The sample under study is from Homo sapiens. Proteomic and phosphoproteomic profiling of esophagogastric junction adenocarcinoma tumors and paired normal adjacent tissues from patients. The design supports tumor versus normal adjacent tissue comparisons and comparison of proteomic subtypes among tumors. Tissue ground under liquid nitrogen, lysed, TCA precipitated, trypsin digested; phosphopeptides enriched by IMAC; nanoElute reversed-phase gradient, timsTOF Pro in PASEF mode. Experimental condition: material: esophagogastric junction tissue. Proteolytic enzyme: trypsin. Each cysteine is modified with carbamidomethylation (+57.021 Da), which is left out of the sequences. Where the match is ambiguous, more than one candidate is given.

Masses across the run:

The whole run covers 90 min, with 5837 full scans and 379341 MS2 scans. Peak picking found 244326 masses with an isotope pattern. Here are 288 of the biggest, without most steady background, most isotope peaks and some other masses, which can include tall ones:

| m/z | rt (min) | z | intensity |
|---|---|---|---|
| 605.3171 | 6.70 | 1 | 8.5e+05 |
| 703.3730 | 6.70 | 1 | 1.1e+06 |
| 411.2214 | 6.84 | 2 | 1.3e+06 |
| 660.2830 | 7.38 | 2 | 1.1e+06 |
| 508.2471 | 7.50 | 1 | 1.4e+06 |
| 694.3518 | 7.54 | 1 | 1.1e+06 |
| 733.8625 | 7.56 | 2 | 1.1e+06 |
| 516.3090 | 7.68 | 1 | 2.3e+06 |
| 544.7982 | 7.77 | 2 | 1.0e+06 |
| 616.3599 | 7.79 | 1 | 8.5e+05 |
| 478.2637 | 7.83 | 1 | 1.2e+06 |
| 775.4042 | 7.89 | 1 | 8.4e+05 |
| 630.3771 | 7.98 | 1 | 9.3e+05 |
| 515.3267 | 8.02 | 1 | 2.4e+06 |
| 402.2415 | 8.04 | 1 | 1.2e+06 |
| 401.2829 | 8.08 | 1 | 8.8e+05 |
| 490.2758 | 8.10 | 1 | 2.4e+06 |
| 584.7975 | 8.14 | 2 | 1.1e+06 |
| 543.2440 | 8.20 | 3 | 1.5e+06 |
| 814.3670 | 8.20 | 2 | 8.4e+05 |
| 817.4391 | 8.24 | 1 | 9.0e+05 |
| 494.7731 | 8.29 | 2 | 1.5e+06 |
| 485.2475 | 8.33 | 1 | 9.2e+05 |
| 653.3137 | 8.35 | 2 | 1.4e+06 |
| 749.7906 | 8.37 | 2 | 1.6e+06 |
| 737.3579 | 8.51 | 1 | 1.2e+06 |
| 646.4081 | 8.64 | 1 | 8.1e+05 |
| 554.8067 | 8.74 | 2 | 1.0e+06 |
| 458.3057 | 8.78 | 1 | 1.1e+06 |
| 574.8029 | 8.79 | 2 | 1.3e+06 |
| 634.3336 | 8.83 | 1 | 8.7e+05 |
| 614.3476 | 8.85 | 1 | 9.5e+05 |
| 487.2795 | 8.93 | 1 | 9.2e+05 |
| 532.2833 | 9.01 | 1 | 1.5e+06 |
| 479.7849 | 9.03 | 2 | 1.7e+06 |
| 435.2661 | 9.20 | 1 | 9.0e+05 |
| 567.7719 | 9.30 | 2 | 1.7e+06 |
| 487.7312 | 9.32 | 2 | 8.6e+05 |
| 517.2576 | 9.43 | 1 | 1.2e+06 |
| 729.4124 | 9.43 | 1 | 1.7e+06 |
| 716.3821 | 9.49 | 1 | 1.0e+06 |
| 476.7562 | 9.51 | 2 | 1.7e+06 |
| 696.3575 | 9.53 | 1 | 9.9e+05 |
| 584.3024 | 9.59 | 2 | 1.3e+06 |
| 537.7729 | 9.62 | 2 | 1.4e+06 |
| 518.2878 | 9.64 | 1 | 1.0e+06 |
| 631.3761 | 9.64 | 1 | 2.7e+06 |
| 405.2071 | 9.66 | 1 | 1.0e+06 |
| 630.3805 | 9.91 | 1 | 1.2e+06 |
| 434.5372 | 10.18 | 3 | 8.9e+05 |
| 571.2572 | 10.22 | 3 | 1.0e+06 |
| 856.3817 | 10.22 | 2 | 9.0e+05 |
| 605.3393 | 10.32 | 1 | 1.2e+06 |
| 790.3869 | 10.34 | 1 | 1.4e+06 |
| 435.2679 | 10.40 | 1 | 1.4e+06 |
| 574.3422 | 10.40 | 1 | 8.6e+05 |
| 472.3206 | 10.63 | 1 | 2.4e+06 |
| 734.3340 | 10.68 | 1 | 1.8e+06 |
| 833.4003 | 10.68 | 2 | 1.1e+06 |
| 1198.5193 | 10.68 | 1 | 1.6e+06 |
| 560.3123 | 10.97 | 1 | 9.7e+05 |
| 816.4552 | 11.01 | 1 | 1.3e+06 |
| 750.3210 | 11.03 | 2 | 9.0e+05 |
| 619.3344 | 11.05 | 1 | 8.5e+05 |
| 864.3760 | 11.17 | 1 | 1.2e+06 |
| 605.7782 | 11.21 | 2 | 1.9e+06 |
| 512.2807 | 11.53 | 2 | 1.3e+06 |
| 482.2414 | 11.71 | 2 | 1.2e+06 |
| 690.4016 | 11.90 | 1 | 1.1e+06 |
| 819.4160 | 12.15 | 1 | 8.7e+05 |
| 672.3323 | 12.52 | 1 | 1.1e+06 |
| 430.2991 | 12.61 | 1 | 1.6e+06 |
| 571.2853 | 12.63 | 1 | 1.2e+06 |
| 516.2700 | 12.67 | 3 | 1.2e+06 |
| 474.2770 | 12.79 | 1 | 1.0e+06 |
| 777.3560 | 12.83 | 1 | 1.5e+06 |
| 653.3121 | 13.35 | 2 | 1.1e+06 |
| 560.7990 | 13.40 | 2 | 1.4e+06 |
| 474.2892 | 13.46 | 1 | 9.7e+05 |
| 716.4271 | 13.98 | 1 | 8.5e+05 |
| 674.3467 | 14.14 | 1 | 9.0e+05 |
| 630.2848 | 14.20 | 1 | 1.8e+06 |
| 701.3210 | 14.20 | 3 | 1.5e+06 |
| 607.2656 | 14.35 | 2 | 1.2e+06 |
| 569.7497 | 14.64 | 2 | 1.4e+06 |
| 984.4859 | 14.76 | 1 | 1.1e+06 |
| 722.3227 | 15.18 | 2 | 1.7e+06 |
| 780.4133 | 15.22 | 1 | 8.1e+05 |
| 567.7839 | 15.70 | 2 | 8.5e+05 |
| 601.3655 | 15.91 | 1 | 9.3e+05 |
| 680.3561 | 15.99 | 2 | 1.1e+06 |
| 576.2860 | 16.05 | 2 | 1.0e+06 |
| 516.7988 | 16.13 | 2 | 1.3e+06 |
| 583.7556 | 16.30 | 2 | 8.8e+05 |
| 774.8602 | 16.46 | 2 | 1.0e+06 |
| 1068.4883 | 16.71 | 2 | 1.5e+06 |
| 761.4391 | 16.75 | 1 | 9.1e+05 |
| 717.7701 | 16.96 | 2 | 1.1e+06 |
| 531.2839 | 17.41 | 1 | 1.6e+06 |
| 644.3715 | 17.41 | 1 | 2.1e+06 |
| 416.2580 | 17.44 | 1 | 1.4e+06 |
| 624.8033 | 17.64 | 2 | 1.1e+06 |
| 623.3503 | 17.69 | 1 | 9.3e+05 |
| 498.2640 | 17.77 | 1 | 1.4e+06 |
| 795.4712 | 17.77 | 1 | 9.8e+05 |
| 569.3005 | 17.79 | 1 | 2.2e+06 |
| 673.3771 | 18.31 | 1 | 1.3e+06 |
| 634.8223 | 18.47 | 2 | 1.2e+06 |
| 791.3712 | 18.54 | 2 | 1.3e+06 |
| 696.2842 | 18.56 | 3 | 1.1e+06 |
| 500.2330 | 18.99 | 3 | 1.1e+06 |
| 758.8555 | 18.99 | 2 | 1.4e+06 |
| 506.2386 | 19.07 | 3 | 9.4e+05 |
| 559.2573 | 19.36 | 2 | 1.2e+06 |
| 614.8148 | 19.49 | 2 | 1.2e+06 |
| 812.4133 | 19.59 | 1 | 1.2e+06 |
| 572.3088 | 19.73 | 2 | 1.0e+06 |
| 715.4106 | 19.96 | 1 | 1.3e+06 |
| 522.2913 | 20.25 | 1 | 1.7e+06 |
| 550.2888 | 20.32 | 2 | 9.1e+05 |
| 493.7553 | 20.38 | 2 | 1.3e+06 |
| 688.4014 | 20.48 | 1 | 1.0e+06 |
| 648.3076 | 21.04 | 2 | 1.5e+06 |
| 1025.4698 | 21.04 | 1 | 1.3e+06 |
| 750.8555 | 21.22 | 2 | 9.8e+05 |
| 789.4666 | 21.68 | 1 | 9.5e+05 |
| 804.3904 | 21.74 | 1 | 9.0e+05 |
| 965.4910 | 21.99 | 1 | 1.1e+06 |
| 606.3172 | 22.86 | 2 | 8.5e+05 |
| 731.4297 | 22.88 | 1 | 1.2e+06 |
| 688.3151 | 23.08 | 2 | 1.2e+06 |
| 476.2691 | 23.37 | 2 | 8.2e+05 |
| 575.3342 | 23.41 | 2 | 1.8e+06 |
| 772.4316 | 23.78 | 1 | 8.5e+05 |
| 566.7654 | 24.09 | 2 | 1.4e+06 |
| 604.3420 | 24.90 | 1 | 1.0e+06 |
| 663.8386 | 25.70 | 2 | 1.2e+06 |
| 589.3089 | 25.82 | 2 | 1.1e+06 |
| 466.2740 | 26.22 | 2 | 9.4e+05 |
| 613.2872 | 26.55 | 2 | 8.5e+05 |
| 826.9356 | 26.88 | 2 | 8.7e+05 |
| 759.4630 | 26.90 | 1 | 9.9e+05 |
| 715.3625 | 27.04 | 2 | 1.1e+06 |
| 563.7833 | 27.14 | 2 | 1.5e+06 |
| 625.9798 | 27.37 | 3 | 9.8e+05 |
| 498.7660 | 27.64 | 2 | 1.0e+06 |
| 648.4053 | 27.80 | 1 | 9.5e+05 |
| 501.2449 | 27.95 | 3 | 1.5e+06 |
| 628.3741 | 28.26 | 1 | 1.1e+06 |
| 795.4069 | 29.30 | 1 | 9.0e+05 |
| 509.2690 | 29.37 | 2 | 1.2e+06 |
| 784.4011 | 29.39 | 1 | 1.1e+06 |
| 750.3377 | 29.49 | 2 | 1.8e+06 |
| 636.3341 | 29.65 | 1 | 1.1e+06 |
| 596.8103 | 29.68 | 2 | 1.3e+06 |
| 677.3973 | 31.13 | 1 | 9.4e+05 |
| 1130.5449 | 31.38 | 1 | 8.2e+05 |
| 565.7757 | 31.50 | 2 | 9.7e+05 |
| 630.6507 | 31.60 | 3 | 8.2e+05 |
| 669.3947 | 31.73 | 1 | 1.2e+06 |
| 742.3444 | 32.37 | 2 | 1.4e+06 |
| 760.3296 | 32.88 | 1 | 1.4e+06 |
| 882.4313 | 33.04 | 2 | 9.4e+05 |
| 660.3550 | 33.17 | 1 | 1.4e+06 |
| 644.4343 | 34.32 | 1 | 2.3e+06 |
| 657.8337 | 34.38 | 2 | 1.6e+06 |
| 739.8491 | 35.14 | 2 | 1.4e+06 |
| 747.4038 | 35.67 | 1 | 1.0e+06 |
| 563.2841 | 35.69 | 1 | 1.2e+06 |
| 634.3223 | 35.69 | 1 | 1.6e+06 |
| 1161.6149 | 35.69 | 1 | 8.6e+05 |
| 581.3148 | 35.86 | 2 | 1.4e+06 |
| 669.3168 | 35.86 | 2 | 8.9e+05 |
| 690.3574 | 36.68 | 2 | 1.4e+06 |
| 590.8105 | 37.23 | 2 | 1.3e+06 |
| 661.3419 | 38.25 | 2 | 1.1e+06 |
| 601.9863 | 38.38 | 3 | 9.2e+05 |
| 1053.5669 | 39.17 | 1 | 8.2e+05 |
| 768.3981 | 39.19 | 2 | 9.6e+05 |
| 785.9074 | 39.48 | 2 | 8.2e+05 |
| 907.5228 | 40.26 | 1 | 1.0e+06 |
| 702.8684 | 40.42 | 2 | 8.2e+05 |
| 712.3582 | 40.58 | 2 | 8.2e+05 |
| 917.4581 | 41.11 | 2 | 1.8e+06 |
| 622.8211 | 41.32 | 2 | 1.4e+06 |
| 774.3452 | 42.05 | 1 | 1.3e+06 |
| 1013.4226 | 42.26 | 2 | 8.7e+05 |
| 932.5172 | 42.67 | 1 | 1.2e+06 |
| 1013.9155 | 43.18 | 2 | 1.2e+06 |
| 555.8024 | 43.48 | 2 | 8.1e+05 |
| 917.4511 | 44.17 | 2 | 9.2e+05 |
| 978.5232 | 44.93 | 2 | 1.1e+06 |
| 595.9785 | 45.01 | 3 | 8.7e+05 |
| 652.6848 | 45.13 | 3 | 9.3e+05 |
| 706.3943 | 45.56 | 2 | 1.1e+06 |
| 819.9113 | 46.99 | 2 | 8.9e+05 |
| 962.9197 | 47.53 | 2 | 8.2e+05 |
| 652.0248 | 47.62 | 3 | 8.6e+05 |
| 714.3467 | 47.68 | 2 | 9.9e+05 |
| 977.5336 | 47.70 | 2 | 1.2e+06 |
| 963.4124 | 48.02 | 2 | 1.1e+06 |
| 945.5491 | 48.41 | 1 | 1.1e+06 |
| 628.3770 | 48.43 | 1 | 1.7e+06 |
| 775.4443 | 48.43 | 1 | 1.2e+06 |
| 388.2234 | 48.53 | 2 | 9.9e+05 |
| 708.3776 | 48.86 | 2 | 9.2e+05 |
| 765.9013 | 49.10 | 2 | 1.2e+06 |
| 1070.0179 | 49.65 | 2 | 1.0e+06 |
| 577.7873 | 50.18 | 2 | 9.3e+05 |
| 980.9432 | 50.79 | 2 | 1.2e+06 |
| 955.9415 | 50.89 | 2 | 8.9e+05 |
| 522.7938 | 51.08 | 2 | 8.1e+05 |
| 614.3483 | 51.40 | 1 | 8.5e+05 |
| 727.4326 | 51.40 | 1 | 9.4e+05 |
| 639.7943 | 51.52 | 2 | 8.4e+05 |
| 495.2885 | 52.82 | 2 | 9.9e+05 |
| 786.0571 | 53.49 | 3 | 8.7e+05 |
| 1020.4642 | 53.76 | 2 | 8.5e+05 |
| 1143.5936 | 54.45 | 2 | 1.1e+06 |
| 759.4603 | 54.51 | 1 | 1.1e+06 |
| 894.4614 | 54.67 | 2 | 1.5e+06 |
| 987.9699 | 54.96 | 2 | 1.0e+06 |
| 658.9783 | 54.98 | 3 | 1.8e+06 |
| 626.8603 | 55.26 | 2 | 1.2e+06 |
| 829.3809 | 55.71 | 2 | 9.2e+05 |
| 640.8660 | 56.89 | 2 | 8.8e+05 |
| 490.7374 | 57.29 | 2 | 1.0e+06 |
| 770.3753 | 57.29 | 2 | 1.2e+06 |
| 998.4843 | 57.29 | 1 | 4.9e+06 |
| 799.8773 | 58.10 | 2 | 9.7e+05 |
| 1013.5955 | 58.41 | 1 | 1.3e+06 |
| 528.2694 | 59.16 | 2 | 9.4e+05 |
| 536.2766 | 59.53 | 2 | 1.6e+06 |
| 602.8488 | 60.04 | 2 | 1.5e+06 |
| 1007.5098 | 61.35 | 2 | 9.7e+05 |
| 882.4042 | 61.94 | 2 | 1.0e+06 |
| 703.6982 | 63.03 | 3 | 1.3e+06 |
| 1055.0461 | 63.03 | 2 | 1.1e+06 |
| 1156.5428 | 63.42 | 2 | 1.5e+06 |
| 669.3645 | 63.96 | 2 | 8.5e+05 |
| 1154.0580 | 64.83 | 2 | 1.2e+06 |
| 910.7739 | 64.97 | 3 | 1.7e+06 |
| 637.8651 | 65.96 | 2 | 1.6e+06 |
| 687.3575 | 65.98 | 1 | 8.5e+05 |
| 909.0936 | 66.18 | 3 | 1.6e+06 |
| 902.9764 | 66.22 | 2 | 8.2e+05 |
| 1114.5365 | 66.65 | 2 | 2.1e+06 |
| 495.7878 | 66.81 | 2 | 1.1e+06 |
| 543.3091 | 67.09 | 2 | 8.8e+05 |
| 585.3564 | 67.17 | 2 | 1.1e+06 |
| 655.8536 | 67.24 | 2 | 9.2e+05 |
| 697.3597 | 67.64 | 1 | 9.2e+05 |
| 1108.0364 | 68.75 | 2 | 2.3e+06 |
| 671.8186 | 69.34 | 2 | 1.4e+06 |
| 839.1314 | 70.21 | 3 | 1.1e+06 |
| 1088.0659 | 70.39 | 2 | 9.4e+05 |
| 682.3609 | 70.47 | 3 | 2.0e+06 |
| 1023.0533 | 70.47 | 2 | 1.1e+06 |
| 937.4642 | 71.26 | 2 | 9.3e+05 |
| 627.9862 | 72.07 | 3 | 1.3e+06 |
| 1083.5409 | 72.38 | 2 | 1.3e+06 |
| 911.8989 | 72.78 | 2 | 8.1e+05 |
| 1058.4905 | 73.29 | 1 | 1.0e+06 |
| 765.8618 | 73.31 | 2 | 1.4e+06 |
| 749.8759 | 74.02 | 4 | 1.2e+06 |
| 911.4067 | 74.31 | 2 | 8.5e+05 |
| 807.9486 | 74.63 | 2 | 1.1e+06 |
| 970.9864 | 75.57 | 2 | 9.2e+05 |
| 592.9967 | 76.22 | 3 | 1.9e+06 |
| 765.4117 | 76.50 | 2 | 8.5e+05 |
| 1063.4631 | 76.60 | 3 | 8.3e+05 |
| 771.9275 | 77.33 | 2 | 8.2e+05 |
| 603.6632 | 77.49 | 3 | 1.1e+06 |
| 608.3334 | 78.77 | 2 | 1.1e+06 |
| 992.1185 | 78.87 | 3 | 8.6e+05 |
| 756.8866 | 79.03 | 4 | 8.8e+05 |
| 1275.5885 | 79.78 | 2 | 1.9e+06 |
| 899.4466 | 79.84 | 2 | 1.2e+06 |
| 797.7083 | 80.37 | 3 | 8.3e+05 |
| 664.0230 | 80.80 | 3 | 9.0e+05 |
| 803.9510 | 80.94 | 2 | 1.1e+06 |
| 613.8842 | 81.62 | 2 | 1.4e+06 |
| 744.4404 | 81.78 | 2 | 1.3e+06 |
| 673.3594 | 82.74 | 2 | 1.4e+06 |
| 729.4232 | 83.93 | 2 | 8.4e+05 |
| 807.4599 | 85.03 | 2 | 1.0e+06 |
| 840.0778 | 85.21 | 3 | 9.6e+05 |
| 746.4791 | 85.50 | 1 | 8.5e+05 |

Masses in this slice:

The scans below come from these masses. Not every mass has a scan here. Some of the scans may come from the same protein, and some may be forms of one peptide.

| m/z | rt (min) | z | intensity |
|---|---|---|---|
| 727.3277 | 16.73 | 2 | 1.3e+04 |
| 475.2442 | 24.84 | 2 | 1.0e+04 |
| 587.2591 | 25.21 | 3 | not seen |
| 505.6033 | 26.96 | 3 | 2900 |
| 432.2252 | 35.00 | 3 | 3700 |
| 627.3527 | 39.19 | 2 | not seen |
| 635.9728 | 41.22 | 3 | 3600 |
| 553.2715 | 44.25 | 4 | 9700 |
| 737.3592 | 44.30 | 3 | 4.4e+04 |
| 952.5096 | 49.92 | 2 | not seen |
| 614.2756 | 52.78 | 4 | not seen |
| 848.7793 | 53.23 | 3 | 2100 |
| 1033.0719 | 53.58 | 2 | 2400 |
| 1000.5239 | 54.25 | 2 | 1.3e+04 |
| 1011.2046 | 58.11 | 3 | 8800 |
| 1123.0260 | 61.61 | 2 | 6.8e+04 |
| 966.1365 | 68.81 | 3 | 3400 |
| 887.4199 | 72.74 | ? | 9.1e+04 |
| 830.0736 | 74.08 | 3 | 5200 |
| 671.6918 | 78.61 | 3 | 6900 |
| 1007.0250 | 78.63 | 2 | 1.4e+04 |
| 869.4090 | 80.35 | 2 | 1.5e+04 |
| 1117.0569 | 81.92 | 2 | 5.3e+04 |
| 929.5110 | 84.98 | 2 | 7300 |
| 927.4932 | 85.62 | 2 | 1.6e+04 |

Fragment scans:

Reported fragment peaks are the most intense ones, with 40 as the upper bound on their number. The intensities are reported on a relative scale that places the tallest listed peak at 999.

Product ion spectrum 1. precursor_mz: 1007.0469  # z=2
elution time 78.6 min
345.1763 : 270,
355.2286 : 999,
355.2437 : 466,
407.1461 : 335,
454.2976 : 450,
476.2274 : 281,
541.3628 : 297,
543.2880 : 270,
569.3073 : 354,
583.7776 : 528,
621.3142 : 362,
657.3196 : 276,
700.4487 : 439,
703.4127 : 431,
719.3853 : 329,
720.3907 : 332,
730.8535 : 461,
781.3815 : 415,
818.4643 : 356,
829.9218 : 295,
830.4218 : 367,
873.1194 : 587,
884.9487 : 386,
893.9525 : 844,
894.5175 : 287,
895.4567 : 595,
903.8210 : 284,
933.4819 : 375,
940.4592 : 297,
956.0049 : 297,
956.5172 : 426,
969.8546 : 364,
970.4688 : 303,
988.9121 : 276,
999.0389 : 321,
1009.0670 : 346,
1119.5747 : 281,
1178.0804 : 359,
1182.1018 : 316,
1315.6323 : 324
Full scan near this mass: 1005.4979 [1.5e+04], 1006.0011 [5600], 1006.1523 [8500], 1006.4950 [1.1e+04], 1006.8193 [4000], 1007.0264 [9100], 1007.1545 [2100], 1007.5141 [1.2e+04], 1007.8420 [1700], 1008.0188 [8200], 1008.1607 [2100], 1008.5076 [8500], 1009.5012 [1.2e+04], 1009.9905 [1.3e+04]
Top hit: LIQVVFGHWDVVTCLAR
ID confidence: 99%
Source protein: Lipopolysaccharide-responsive and beige-like anchor protein (LRBA, P50851)
Annotated peaks: 355.2286 [b3], 454.2976 [b4], 657.3196 [y11++], 700.4487 [b6], 719.3853 [y6], 730.8535 [y12++], 818.4643 [y7], 829.9218 [y14++], 830.4218 [y14++ M+1], 884.9487 [y15-H2O++], 893.9525 [y15++], 894.5175 [b8], 933.4819 [y8], 1119.5747 [y9]

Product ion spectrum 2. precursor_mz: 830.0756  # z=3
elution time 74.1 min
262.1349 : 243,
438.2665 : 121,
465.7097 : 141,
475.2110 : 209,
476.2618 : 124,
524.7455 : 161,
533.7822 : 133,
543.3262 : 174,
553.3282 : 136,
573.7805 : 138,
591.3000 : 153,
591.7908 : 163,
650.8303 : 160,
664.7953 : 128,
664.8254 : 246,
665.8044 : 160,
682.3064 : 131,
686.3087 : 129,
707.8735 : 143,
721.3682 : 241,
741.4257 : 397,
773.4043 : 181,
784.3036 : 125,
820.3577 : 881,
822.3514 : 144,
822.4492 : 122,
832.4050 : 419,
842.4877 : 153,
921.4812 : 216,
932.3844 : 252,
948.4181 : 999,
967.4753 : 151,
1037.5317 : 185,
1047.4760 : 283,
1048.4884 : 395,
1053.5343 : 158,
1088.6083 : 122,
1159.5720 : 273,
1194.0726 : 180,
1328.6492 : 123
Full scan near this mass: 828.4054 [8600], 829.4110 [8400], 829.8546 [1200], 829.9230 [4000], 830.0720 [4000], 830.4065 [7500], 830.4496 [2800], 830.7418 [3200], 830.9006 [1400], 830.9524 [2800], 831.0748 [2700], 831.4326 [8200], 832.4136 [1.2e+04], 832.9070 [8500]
Top hit: TADQTSLHLVDFLVQNCGNLDK
ID confidence: 90%
Source protein: Arf-GAP with SH3 domain, ANK repeat and PH domain-containing protein 1 (ASAP1, Q9ULH1)
Annotated peaks: 262.1349 [y2], 465.7097 [y8-H2O++], 533.7822 [b10++], 591.3000 [b11++], 664.8254 [b12++], 721.3682 [b13++], 820.3577 [y7], 948.4181 [y8], 967.4753 [b9], 1047.4760 [y9], 1048.4884 [b19-H2O++], 1194.0726 [y21++], 1328.6492 [b12]

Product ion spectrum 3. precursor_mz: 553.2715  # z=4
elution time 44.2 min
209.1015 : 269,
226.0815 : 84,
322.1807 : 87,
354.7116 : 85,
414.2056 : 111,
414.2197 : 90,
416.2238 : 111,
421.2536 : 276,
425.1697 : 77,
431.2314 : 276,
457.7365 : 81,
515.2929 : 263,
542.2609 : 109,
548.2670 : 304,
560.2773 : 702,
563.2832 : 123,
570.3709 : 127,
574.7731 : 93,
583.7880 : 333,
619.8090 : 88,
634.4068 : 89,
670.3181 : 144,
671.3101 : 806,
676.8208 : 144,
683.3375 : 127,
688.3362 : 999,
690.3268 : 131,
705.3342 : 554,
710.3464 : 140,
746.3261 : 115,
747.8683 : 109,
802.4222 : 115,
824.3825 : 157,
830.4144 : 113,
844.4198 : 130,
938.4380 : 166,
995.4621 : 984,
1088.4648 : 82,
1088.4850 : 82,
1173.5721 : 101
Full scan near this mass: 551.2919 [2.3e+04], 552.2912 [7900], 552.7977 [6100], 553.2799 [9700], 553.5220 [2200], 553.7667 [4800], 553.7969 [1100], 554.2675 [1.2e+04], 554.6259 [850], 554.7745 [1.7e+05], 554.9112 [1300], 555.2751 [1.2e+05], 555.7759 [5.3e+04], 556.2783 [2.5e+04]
Top hit: AHIVFDFHQAADGIQEQQR
ID confidence: 99%
Source protein: Adenylosuccinate synthetase isozyme 2 (ADSS2, P30520)
Annotated peaks: 209.1015 [b2], 414.2056 [y3-NH3], 421.2536 [b4], 431.2314 [y3], 542.2609 [y4-H2O], 548.2670 [b9++], 560.2773 [y4], 583.7880 [b10++], 670.3181 [y5-H2O], 671.3101 [y5-NH3], 676.8208 [b12++], 688.3362 [y5], 705.3342 [b13++], 802.4222 [a7], 830.4144 [b7]

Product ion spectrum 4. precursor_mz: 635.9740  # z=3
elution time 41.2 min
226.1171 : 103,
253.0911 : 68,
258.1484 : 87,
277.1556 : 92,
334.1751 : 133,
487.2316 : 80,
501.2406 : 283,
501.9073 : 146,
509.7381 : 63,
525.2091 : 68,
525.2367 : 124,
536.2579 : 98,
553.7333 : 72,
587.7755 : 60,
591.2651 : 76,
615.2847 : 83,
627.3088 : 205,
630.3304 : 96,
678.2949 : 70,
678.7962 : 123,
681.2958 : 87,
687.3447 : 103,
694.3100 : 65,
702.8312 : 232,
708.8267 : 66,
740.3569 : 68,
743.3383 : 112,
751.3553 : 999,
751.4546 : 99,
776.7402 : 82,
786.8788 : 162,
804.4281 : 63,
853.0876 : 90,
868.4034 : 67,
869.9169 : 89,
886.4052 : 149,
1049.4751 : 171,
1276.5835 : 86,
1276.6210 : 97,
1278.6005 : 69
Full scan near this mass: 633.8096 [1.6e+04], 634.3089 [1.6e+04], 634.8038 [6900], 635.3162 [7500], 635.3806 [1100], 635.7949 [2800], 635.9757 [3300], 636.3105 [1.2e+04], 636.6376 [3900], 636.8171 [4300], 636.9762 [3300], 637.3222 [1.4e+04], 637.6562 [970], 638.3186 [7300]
Top hit: AVYAPQNIYCVHVDEK
ID confidence: 99%
Source protein: Beta-1,3-galactosyl-O-glycosyl-glycoprotein beta-1,6-N-acetylglucosaminyltransferase 3 (GCNT3, O95395)
Annotated peaks: 226.1171 [int. PQ], 258.1484 [y2-H2O], 277.1556 [int. IY], 334.1751 [b3], 525.2367 [y8++], 627.3088 [y5], 630.3304 [b6], 694.3100 [y11-NH3++], 702.8312 [y11++], 708.8267 [b12++], 751.3553 [y12++], 786.8788 [y13++], 868.4034 [y14++], 886.4052 [y7], 1049.4751 [y8], 1276.5835 [y10]

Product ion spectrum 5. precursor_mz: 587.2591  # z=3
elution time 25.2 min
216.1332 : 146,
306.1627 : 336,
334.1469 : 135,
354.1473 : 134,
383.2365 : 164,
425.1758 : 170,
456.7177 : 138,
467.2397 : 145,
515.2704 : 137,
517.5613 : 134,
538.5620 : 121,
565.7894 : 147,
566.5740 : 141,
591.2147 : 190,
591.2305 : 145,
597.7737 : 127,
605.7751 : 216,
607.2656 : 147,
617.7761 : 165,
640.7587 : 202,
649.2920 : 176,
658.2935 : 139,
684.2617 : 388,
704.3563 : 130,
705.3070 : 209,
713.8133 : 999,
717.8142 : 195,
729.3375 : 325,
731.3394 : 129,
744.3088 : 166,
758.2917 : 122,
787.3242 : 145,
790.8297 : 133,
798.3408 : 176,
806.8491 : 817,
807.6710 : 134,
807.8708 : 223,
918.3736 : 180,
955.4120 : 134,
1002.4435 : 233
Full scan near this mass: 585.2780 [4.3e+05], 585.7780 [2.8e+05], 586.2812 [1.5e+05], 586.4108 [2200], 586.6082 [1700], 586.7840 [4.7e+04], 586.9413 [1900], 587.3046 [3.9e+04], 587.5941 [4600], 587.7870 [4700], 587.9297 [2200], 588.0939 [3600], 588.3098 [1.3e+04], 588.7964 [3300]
Top hit: FWESHACLACDHVK
ID confidence: 99%
Source protein: 4-galactosyl-N-acetylglucosaminide 3-alpha-L-fucosyltransferase 9 (FUT9, Q9Y231)
Annotated peaks: 306.1627 [a2], 383.2365 [y3], 425.1758 [int. ESHA], 605.7751 [y10++], 649.2920 [y11++], 658.2935 [y5], 705.3070 [y12-NH3++], 713.8133 [y12++], 729.3375 [y6], 798.3408 [b13-H2O++], 806.8491 [y13++], 918.3736 [b7], 1002.4435 [y8]

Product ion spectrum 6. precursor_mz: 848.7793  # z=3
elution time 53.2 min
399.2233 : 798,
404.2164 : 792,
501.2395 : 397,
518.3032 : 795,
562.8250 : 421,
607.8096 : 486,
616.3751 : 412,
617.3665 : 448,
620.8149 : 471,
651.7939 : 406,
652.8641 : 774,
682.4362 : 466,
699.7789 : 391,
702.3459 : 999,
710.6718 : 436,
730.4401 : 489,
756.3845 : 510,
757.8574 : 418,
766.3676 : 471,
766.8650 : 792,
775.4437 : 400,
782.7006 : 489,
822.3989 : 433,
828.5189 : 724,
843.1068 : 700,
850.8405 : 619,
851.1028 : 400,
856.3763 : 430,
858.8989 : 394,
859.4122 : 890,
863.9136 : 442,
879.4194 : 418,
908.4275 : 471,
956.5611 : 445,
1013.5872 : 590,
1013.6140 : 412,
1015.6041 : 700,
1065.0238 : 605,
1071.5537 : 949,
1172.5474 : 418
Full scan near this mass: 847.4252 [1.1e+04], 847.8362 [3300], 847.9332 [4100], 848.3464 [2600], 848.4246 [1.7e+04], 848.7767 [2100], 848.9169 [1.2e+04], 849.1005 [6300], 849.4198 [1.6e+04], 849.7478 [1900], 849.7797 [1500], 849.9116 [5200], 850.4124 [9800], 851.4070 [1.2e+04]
Top hit: NKPDSTIQDAGLYQGQVLVIEQK
ID confidence: 70%
Source protein: Ubiquitin carboxyl-terminal hydrolase 15 (USP15, Q9Y4E8), if the peptide is right
Annotated peaks: 404.2164 [y3], 562.8250 [y10-NH3++], 616.3751 [y5], 620.8149 [b12++], 652.8641 [y11++], 702.3459 [b13++], 756.3845 [b7], 757.8574 [b14-NH3++], 766.3676 [b14++], 766.8650 [b14++ M+1], 828.5189 [y7], 843.1068 [precursor-NH3+++], 858.8989 [b16++], 956.5611 [y8], 1013.5872 [y9]

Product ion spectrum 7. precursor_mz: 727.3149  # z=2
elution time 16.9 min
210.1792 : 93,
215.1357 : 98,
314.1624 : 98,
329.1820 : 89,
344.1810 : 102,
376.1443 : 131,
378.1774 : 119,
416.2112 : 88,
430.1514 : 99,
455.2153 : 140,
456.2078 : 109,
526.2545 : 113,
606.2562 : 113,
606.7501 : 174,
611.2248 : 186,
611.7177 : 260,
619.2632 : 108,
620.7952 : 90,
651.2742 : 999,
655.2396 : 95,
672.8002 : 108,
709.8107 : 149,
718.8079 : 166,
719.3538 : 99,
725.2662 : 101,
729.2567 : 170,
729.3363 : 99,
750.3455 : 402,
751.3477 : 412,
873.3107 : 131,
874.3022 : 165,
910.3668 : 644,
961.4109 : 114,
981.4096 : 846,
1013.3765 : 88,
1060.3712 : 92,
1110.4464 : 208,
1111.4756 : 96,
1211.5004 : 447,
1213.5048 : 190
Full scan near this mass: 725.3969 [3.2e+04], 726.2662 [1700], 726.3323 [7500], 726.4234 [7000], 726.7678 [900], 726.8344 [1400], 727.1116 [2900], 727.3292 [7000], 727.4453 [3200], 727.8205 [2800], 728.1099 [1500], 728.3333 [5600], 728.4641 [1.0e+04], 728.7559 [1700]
Top hit: EITEACVGSCEAK
ID confidence: 99%
Source protein: Transcription initiation factor TFIID subunit 6 (TAF6, P49848)
Annotated peaks: 215.1357 [a2], 329.1820 [y3-H2O], 344.1810 [b3], 455.2153 [b4-H2O], 526.2545 [b5-H2O], 606.2562 [y11++], 651.2742 [y6], 718.8079 [precursor-NH3++], 750.3455 [y7], 910.3668 [y8], 981.4096 [y9], 1110.4464 [y10], 1211.5004 [y11]

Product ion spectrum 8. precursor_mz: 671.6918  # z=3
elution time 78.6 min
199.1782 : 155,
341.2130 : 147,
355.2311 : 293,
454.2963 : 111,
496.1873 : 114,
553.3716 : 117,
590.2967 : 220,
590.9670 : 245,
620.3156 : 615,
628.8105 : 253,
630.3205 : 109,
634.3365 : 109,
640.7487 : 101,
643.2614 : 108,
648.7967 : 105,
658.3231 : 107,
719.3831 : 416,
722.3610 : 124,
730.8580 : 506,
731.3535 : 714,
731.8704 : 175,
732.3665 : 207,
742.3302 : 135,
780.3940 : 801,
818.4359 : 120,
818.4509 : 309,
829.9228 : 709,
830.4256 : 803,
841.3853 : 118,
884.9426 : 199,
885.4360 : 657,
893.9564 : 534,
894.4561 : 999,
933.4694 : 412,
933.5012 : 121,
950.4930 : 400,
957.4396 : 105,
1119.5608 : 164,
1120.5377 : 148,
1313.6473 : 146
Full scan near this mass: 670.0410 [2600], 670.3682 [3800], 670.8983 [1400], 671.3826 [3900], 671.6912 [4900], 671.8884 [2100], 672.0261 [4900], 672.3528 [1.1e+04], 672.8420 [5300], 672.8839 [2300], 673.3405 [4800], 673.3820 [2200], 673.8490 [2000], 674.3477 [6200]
Same neutral mass as scan 1, at another charge and at about the same time. Shared peaks include that scan's b4, y6, y7, y8, y9, y12++, y14++ and y15++.
Top hit: LIQVVFGHWDVVTCLAR
ID confidence: 99%
Source protein: Lipopolysaccharide-responsive and beige-like anchor protein (LRBA, P50851)
Annotated peaks: 199.1782 [a2], 355.2311 [b3], 454.2963 [b4], 553.3716 [b5], 620.3156 [y5], 628.8105 [y10++], 648.7967 [y11-NH3++], 719.3831 [y6], 730.8580 [y12++], 731.3535 [y12++ M+1], 780.3940 [y13++], 818.4509 [y7], 829.9228 [y14++], 830.4256 [y14++ M+1], 884.9426 [y15-H2O++], 885.4360 [y15-NH3++], 893.9564 [y15++], 894.4561 [y15++ M+1], 933.4694 [y8], 950.4930 [y16++], 1119.5608 [y9], 1313.6473 [y11]

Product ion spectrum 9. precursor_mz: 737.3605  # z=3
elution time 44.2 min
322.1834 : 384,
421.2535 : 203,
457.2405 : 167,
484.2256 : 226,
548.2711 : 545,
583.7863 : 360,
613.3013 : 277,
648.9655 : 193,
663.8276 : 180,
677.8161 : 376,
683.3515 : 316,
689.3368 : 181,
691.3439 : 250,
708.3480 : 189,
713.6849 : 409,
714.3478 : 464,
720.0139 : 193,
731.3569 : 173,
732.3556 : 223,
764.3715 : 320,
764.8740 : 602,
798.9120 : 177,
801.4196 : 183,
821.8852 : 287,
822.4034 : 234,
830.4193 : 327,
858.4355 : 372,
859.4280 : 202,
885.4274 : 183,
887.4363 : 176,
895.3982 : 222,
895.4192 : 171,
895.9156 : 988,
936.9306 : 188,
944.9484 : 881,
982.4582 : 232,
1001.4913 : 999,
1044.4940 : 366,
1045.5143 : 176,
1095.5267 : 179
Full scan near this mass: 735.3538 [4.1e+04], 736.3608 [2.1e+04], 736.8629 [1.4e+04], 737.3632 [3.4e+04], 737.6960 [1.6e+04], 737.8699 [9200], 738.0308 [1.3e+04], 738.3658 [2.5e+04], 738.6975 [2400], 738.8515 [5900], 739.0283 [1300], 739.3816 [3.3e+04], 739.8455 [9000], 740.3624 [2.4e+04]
Same neutral mass as scan 3, in a different charge state and at about the same time. The peaks in common include scan 3's b4, b7, b9++ and b10++.
Top hit: AHIVFDFHQAADGIQEQQR
ID confidence: 99%
Source protein: Adenylosuccinate synthetase isozyme 2 (ADSS2, P30520)
Annotated peaks: 322.1834 [b3], 421.2535 [b4], 484.2256 [int. FHQA], 548.2711 [b9++], 583.7863 [b10++], 613.3013 [y11-H2O++], 683.3515 [b6], 713.6849 [y18+++], 731.3569 [precursor-H2O+++], 764.3715 [y13++], 801.4196 [y6], 821.8852 [y14++], 830.4193 [b7], 858.4355 [y7], 895.4192 [y15++], 944.9484 [y16++], 1001.4913 [y17++], 1044.4940 [y9], 1095.5267 [b9]

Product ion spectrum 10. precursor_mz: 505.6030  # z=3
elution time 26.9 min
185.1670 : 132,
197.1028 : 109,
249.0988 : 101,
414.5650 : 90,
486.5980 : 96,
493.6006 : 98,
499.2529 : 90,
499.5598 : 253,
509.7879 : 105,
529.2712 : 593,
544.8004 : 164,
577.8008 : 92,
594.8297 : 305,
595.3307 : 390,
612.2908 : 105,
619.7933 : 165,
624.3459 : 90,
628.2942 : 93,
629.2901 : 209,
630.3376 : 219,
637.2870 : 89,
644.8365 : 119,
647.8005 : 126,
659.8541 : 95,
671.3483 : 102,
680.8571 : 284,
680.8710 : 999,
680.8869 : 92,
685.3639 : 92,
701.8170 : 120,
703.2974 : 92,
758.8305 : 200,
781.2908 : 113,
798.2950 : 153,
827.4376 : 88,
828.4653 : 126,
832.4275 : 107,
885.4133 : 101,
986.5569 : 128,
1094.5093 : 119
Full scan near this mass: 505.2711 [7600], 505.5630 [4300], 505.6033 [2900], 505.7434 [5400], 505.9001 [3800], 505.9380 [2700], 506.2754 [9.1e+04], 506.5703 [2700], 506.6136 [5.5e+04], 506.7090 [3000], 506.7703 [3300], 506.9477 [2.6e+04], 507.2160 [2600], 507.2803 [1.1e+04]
Top hit: GPTATAR(+28.03)FGVPAEGR
ID confidence: 85%
Source protein: Heat shock protein beta-8 (HSPB8, Q9UJY1)
Annotated peaks: 486.5980 [y14+++], 499.2529 [b6], 529.2712 [y5], 594.8297 [y11++], 595.3307 [y11++ M+1], 630.3376 [y12++], 680.8710 [y13++], 685.3639 [y7], 832.4275 [y8], 986.5569 [b10]

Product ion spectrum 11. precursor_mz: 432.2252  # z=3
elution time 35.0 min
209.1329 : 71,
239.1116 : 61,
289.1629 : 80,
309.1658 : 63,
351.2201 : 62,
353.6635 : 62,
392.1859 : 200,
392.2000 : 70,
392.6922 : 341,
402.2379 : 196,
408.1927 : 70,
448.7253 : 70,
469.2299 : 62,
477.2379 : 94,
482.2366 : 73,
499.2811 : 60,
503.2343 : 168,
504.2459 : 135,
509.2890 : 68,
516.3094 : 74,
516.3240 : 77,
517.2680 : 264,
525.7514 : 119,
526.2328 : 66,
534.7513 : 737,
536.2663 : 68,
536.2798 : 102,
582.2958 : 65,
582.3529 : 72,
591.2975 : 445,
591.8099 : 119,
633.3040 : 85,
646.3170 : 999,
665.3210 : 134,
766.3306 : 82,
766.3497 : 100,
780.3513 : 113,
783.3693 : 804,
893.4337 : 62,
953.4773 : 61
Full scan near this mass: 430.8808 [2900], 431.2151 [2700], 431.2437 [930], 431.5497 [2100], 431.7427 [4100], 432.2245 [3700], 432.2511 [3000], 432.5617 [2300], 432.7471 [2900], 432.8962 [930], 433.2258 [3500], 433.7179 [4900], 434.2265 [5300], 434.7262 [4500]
Top hit: LLDGLHEDLNR
ID confidence: 99%
Source protein: Ubiquitin carboxyl-terminal hydrolase 15 (USP15, Q9Y4E8) (or a close relative)
Annotated peaks: 289.1629 [y2], 392.1859 [y6++], 402.2379 [y3], 448.7253 [y7++], 477.2379 [y8++], 517.2680 [y4], 525.7514 [y9-H2O++], 526.2328 [y9-NH3++], 534.7513 [y9++], 582.2958 [y10-H2O++], 591.2975 [y10++], 646.3170 [y5], 766.3497 [y6-NH3], 783.3693 [y6], 893.4337 [b8], 953.4773 [y8]

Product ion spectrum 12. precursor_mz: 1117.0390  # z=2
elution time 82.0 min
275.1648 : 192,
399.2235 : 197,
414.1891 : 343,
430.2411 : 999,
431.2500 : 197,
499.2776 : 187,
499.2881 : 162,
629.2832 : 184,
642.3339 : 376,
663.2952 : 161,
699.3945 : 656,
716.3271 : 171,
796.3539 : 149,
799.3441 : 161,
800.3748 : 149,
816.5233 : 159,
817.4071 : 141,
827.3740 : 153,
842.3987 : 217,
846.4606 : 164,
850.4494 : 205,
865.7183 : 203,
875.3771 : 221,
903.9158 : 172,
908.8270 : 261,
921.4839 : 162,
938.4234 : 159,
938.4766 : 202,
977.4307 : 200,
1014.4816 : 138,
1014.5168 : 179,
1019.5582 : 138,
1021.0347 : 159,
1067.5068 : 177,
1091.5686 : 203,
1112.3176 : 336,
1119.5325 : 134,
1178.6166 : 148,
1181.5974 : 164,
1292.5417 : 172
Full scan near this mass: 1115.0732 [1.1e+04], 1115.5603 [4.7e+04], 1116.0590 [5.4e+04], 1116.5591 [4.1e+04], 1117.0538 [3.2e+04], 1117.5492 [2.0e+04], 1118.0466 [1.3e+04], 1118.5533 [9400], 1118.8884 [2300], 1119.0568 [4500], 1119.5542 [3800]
Top hit: VQADLNCMEDLLQSSVPWK
ID confidence: 60%
Competing matches: TLPSSGPQNLRVSEEWYNR, 10%
The fragments do not clearly separate these candidates.
Source protein: Beta-1,3-galactosyl-O-glycosyl-glycoprotein beta-1,6-N-acetylglucosaminyltransferase 3 (GCNT3, O95395), if the peptide is right
Annotated peaks (top candidate): 430.2411 [y3], 642.3339 [y11-H2O++], 1067.5068 [y18++]

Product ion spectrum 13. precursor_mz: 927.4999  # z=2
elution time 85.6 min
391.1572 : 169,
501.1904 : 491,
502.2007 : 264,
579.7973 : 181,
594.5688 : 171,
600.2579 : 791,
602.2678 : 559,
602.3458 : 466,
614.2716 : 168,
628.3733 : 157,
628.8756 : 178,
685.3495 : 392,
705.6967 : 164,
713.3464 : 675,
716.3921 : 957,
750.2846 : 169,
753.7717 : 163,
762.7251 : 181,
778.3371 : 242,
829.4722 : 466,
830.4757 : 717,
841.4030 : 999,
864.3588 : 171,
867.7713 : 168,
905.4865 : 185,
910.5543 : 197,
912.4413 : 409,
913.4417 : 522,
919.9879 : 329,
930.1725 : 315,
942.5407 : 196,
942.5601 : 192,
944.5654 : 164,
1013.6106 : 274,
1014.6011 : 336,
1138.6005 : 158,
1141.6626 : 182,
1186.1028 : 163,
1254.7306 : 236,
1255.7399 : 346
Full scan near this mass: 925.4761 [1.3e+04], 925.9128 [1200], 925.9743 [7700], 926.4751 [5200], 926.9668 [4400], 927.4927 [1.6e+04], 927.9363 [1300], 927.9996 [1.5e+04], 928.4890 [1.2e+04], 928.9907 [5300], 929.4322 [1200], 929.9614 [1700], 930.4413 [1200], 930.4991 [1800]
Top hit: GDQEAVLQAILNNLEVK
ID confidence: 99%
Source protein: Beta-1,3-galactosyl-O-glycosyl-glycoprotein beta-1,6-N-acetylglucosaminyltransferase 3 (GCNT3, O95395)
Annotated peaks: 501.1904 [b5], 600.2579 [b6], 602.3458 [y5], 685.3495 [a7], 713.3464 [b7], 716.3921 [y6], 829.4722 [y7], 841.4030 [b8], 912.4413 [b9], 942.5601 [y8], 1013.6106 [y9], 1138.6005 [b11], 1141.6626 [y10], 1254.7306 [y11], 1255.7399 [y11 M+1]

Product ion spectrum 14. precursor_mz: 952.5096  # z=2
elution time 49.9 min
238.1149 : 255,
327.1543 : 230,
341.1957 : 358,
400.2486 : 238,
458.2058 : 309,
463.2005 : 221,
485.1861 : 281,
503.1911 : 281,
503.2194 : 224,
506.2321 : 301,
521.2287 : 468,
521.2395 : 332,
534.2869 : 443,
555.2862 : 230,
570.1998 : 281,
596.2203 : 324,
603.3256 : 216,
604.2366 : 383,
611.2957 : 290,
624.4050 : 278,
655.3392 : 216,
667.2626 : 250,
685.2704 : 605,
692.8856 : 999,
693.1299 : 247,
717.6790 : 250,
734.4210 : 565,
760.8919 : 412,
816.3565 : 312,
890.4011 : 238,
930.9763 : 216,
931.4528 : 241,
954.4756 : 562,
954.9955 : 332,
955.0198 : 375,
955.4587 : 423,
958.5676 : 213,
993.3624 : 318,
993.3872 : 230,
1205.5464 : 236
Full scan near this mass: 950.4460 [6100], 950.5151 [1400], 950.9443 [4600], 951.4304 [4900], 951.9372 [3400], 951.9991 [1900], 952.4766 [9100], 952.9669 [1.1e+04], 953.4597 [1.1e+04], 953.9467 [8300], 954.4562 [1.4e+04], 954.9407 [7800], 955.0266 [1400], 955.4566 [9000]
Top hit: SFGQTPSQLLIEPHPPR
ID confidence: 60%
Source protein: Lipopolysaccharide-responsive and beige-like anchor protein (LRBA, P50851), if the peptide is right
Annotated peaks: 503.2194 [b5-H2O], 521.2395 [b5], 603.3256 [y5], 816.3565 [b8-NH3]

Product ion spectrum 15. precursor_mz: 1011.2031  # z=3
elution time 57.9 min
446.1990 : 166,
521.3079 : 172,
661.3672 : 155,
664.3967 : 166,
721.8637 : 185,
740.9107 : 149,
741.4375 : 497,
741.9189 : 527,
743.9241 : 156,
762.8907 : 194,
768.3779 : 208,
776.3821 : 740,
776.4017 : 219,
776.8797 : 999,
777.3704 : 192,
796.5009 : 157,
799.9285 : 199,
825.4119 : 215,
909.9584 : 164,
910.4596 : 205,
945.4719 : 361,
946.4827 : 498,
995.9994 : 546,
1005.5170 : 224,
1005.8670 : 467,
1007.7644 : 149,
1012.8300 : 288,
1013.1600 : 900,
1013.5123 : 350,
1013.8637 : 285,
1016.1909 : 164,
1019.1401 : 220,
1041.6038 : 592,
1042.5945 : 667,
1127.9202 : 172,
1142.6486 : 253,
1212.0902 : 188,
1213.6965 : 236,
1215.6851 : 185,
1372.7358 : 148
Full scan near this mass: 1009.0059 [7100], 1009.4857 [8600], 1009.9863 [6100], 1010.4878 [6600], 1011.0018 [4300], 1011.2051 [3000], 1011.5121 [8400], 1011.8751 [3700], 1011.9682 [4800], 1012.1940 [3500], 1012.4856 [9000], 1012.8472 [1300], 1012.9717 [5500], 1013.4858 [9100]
Top hit: FPSNSPVTHVAANTQPGLATPAVITVTANR
ID confidence: 60%
Source protein: Lipopolysaccharide-responsive and beige-like anchor protein (LRBA, P50851), if the peptide is right
Annotated peaks: 446.1990 [b4], 521.3079 [y10++], 661.3672 [y6], 776.3821 [b15++], 776.8797 [b15++ M+1], 909.9584 [b18++], 910.4596 [b18++ M+1], 945.4719 [b19++], 995.9994 [b20++], 1005.5170 [precursor-NH3+++], 1041.6038 [y10], 1142.6486 [y11], 1213.6965 [y12]

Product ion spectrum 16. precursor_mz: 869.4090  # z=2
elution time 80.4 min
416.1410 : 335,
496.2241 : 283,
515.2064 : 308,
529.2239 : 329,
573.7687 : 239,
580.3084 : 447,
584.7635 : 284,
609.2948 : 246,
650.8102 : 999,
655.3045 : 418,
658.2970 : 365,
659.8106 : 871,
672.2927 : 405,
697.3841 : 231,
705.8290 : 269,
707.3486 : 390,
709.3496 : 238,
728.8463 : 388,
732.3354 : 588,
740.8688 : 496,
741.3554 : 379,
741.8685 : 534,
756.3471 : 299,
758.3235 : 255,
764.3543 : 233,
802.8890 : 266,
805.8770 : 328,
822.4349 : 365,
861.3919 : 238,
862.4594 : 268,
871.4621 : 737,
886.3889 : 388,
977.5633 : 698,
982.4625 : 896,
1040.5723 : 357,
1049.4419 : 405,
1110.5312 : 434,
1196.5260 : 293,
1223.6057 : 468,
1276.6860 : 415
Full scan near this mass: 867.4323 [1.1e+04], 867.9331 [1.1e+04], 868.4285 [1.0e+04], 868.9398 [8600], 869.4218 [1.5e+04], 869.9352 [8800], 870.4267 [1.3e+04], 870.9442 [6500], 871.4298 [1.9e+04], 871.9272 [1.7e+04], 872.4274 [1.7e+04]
Top hit: VDDNALQCLEEYLR
ID confidence: 90%
Source protein: Beta-1,3-galactosyl-O-glycosyl-glycoprotein beta-1,6-N-acetylglucosaminyltransferase 3 (GCNT3, O95395)
Annotated peaks: 416.1410 [int. DDNA], 515.2064 [b5], 580.3084 [y4], 709.3496 [y5], 756.3471 [b7], 822.4349 [y6], 982.4625 [y7], 1110.5312 [y8], 1223.6057 [y9]

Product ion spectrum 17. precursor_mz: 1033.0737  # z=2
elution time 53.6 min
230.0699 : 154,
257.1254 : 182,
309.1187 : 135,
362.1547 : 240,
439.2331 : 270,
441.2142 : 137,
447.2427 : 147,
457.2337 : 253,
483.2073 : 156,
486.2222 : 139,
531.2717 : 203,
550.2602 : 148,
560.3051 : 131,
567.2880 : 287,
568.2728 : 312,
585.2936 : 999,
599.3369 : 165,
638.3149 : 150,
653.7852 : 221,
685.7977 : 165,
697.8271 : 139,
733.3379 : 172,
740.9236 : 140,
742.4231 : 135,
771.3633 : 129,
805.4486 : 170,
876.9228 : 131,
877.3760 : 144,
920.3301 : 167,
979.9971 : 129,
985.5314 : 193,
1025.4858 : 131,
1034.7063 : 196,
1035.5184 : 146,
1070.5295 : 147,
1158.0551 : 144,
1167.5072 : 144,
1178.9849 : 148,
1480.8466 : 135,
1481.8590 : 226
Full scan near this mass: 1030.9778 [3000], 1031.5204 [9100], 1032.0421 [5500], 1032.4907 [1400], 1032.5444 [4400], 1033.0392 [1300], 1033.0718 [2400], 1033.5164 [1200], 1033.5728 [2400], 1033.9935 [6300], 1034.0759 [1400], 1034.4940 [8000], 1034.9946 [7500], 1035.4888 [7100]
Top hit: no reliable match

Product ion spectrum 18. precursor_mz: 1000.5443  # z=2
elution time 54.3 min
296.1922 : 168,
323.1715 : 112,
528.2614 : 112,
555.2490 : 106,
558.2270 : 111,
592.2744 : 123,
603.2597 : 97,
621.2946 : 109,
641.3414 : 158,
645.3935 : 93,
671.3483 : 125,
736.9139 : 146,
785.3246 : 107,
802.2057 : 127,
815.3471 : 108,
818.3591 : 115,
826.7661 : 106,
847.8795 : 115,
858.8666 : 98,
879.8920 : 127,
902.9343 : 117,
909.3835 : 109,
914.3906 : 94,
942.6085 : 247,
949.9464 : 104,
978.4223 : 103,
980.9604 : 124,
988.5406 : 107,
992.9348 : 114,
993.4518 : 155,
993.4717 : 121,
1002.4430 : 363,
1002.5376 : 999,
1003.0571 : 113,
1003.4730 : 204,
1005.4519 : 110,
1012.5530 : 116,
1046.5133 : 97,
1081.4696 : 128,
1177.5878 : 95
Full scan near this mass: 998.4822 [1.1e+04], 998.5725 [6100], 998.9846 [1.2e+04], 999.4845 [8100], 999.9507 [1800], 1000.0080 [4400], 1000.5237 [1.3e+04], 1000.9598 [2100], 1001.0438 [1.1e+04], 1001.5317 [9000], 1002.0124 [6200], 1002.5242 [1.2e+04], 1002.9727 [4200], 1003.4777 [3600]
Top hit: LDGEIIPHIPANQEVLNK
ID confidence: 60%
Source protein: Adenylosuccinate synthetase isozyme 2 (ADSS2, P30520), if the peptide is right
Annotated peaks: 528.2614 [b5], 641.3414 [b6], 736.9139 [y13++], 988.5406 [b9], 1012.5530 [y9]

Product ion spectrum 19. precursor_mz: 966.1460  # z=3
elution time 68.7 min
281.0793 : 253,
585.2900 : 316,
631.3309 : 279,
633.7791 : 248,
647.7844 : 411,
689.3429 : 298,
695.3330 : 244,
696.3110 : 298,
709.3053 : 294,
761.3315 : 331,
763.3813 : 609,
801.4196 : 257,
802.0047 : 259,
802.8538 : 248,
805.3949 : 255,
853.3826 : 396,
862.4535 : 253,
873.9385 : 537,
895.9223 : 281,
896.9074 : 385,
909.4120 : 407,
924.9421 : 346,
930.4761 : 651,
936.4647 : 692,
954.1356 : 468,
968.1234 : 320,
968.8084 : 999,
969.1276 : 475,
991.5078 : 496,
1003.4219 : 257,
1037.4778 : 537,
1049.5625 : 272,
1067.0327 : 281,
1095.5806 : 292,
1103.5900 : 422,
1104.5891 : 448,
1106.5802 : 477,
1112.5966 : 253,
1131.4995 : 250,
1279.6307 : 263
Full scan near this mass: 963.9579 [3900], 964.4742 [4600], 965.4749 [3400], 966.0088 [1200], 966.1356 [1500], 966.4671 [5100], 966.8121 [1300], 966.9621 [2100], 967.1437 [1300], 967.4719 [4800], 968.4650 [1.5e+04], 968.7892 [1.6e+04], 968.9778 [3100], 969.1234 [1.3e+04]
Top hit: GMQIHIQQIGPGMVQQIQTVCIECK
ID confidence: 90%
Source protein: DnaJ homolog subfamily A member 4 (DNAJA4, Q8WW22)
Annotated peaks: 695.3330 [y11-NH3++], 709.3053 [y5], 873.9385 [b16++], 895.9223 [y15++], 909.4120 [y7], 930.4761 [b17++], 936.4647 [b8], 1037.4778 [y8], 1049.5625 [b9], 1106.5802 [b10]

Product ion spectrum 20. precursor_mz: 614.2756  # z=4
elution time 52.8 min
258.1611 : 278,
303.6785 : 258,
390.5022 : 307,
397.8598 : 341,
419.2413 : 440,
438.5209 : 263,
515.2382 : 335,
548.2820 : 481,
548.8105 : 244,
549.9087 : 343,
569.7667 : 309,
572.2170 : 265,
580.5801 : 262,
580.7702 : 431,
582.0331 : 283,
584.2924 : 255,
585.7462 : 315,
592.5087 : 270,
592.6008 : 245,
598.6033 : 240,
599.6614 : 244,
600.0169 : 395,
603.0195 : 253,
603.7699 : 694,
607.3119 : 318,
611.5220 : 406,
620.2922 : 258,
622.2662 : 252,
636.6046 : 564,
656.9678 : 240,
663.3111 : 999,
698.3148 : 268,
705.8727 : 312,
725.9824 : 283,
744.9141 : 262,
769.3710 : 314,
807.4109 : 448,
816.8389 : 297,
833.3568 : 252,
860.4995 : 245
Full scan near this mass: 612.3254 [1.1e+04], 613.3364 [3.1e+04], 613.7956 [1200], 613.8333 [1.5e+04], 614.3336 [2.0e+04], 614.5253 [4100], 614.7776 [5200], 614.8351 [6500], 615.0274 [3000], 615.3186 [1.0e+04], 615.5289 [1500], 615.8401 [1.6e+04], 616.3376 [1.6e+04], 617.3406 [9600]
Top hit: unidentified

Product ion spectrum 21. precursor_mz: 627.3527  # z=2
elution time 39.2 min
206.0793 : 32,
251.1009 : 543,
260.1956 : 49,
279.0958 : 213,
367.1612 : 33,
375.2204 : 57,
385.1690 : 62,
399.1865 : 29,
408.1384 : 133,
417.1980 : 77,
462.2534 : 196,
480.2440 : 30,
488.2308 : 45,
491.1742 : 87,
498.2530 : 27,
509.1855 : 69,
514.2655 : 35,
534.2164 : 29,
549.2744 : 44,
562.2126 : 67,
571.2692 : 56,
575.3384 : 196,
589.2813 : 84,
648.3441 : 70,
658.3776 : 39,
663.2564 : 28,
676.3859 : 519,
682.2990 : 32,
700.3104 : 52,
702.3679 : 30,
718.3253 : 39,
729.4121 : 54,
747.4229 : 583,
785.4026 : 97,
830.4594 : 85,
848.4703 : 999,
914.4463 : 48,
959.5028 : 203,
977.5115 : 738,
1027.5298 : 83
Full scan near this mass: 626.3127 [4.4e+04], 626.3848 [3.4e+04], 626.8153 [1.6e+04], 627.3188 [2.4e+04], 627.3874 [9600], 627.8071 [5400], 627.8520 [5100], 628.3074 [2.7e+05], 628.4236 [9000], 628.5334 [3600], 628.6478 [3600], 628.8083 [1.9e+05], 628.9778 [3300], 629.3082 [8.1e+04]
Top hit: IILEHVSTWR
ID confidence: 90%
Source protein: COMM domain-containing protein 9 (COMMD9, Q9P000)
Annotated peaks: 514.2655 [y8++], 549.2744 [y4], 648.3441 [y5], 785.4026 [y6], 914.4463 [y7], 1027.5298 [y8]
Probably co-isolated: DYETATLSDIK, charge 2, m/z 628.30; its peaks: 260.1956 [y2], 279.0958 [b2], 375.2204 [y3], 408.1384 [b3], 462.2534 [y4], 509.1855 [b4], 575.3384 [y5], 676.3859 [y6], 747.4229 [y7], 848.4703 [y8], 977.5115 [y9]

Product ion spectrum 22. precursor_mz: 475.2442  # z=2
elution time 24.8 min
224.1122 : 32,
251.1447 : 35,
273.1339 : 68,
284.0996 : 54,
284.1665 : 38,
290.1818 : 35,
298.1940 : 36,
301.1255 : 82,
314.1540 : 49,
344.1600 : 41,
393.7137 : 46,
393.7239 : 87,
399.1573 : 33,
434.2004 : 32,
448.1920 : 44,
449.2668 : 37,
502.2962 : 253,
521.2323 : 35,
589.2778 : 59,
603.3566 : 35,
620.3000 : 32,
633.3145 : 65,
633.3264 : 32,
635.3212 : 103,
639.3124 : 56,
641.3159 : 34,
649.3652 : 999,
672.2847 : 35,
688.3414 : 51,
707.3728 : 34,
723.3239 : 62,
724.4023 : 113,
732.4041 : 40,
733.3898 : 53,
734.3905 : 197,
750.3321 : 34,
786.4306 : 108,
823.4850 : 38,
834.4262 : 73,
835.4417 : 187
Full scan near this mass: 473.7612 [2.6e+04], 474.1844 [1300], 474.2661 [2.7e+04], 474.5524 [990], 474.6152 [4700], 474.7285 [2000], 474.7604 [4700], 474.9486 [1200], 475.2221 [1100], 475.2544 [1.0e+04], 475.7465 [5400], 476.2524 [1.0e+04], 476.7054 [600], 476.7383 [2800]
Top hit: YHFEVVR
ID confidence: 80%
Source protein: Beta-1,3-galactosyl-O-glycosyl-glycoprotein beta-1,6-N-acetylglucosaminyltransferase 3 (GCNT3, O95395), if the peptide is right
Annotated peaks: 273.1339 [a2], 301.1255 [b2], 393.7137 [y6++], 448.1920 [b3], 502.2962 [y4], 649.3652 [y5], 786.4306 [y6]

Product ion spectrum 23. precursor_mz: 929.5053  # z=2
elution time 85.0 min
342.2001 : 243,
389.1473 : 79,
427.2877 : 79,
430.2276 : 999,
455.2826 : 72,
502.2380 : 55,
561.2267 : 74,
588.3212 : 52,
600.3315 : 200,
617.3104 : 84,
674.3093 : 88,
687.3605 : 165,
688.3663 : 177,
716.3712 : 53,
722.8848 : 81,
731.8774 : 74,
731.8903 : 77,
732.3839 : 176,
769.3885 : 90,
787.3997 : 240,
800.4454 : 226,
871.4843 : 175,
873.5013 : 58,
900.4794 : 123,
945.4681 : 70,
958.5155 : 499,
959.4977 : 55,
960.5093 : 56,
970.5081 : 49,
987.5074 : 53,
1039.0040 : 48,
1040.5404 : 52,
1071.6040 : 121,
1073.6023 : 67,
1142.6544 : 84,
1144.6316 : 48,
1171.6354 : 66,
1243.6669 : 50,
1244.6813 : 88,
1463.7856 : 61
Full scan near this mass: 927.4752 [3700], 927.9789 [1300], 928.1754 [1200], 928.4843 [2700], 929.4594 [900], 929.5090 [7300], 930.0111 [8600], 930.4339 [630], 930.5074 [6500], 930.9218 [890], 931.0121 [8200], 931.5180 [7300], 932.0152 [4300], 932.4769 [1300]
Top hit: ILDLCTALSALSGIPADK
ID confidence: 99%
Source protein: Ubiquitin carboxyl-terminal hydrolase 15 (USP15, Q9Y4E8)
Annotated peaks: 342.2001 [b3], 389.1473 [int. DLC], 427.2877 [a4], 430.2276 [y4], 455.2826 [b4], 600.3315 [y6], 687.3605 [y7], 688.3663 [a6], 716.3712 [b6], 769.3885 [b7-H2O], 787.3997 [b7], 800.4454 [y8], 871.4843 [y9], 900.4794 [b8], 958.5155 [y10], 987.5074 [b9], 1040.5404 [b10-H2O], 1071.6040 [y11], 1142.6544 [y12], 1171.6354 [b11], 1243.6669 [y13]

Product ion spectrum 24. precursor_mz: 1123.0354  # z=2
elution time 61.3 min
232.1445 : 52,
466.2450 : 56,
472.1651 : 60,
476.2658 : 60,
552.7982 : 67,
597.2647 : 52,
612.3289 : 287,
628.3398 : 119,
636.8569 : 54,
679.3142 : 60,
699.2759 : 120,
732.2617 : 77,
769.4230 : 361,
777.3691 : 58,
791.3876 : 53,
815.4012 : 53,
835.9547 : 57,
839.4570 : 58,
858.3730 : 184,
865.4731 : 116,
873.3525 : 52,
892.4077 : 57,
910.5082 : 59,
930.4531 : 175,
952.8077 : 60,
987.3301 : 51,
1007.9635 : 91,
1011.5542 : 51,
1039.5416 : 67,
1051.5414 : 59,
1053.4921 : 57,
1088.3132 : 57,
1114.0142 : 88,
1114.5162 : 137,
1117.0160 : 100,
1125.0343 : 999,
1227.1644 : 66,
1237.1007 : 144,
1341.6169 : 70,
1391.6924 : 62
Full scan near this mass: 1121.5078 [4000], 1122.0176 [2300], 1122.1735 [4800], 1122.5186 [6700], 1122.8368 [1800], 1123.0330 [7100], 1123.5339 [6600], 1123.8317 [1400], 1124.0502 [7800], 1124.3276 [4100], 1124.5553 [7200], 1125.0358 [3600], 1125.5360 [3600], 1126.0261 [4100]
Top hit: NVGNNSFNDIMEANLPSPSPK
ID confidence: 60%
Source protein: Arf-GAP with SH3 domain, ANK repeat and PH domain-containing protein 1 (ASAP1, Q9ULH1), if the peptide is right
Annotated peaks: 612.3289 [y6], 839.4570 [y8], 910.5082 [y9], 1007.9635 [y19-NH3++], 1039.5416 [y10], 1114.0142 [precursor-H2O++], 1114.5162 [precursor-NH3++]

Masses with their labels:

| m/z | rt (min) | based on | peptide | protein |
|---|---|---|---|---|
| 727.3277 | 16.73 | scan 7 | EITEACVGSCEAK | TAF6 |
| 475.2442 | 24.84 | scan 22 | YHFEVVR (uncertain) | GCNT3, if the peptide is right |
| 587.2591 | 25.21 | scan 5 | FWESHACLACDHVK | FUT9 |
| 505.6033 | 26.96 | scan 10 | GPTATAR(+28.03)FGVPAEGR | HSPB8 |
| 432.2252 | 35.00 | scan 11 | LLDGLHEDLNR | USP15 (or a close relative) |
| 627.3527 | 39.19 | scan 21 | IILEHVSTWR | COMMD9 |
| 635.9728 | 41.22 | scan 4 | AVYAPQNIYCVHVDEK | GCNT3 |
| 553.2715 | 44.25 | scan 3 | AHIVFDFHQAADGIQEQQR | ADSS2 |
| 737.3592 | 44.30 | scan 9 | AHIVFDFHQAADGIQEQQR | ADSS2 |
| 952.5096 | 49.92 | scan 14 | SFGQTPSQLLIEPHPPR (uncertain) | LRBA, if the peptide is right |
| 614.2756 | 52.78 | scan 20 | unknown | - |
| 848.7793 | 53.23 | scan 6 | NKPDSTIQDAGLYQGQVLVIEQK (uncertain) | USP15, if the peptide is right |
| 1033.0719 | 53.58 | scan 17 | unknown | - |
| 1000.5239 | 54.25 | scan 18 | LDGEIIPHIPANQEVLNK (uncertain) | ADSS2, if the peptide is right |
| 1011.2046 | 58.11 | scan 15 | FPSNSPVTHVAANTQPGLATPAVITVTANR (uncertain) | LRBA, if the peptide is right |
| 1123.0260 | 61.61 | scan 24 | NVGNNSFNDIMEANLPSPSPK (uncertain) | ASAP1, if the peptide is right |
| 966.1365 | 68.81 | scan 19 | GMQIHIQQIGPGMVQQIQTVCIECK | DNAJA4 |
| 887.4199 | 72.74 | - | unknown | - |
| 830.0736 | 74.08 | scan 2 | TADQTSLHLVDFLVQNCGNLDK | ASAP1 |
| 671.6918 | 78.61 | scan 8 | LIQVVFGHWDVVTCLAR | LRBA |
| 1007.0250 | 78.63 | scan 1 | LIQVVFGHWDVVTCLAR | LRBA |
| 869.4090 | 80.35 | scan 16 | VDDNALQCLEEYLR | GCNT3 |
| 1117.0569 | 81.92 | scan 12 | VQADLNCMEDLLQSSVPWK (uncertain) | GCNT3, if the peptide is right |
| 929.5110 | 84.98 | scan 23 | ILDLCTALSALSGIPADK | USP15 |
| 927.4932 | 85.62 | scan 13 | GDQEAVLQAILNNLEVK | GCNT3 |

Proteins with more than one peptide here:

- Scans 4, 13 and 16: 3 peptides of Beta-1,3-galactosyl-O-glycosyl-glycoprotein beta-1,6-N-acetylglucosaminyltransferase 3 (GCNT3, O95395). These scans cover residues 76-92, 152-167 and 416-429 of its 438 residues. Scans 12 and 22 may belong here too.
- Scans 11 and 23: 2 peptides of Ubiquitin carboxyl-terminal hydrolase 15 (USP15, Q9Y4E8). These scans cover residues 388-398 and 502-519 of its 981 residues. 1 of the peptides could also come from a close relative. Scan 6 may belong here too.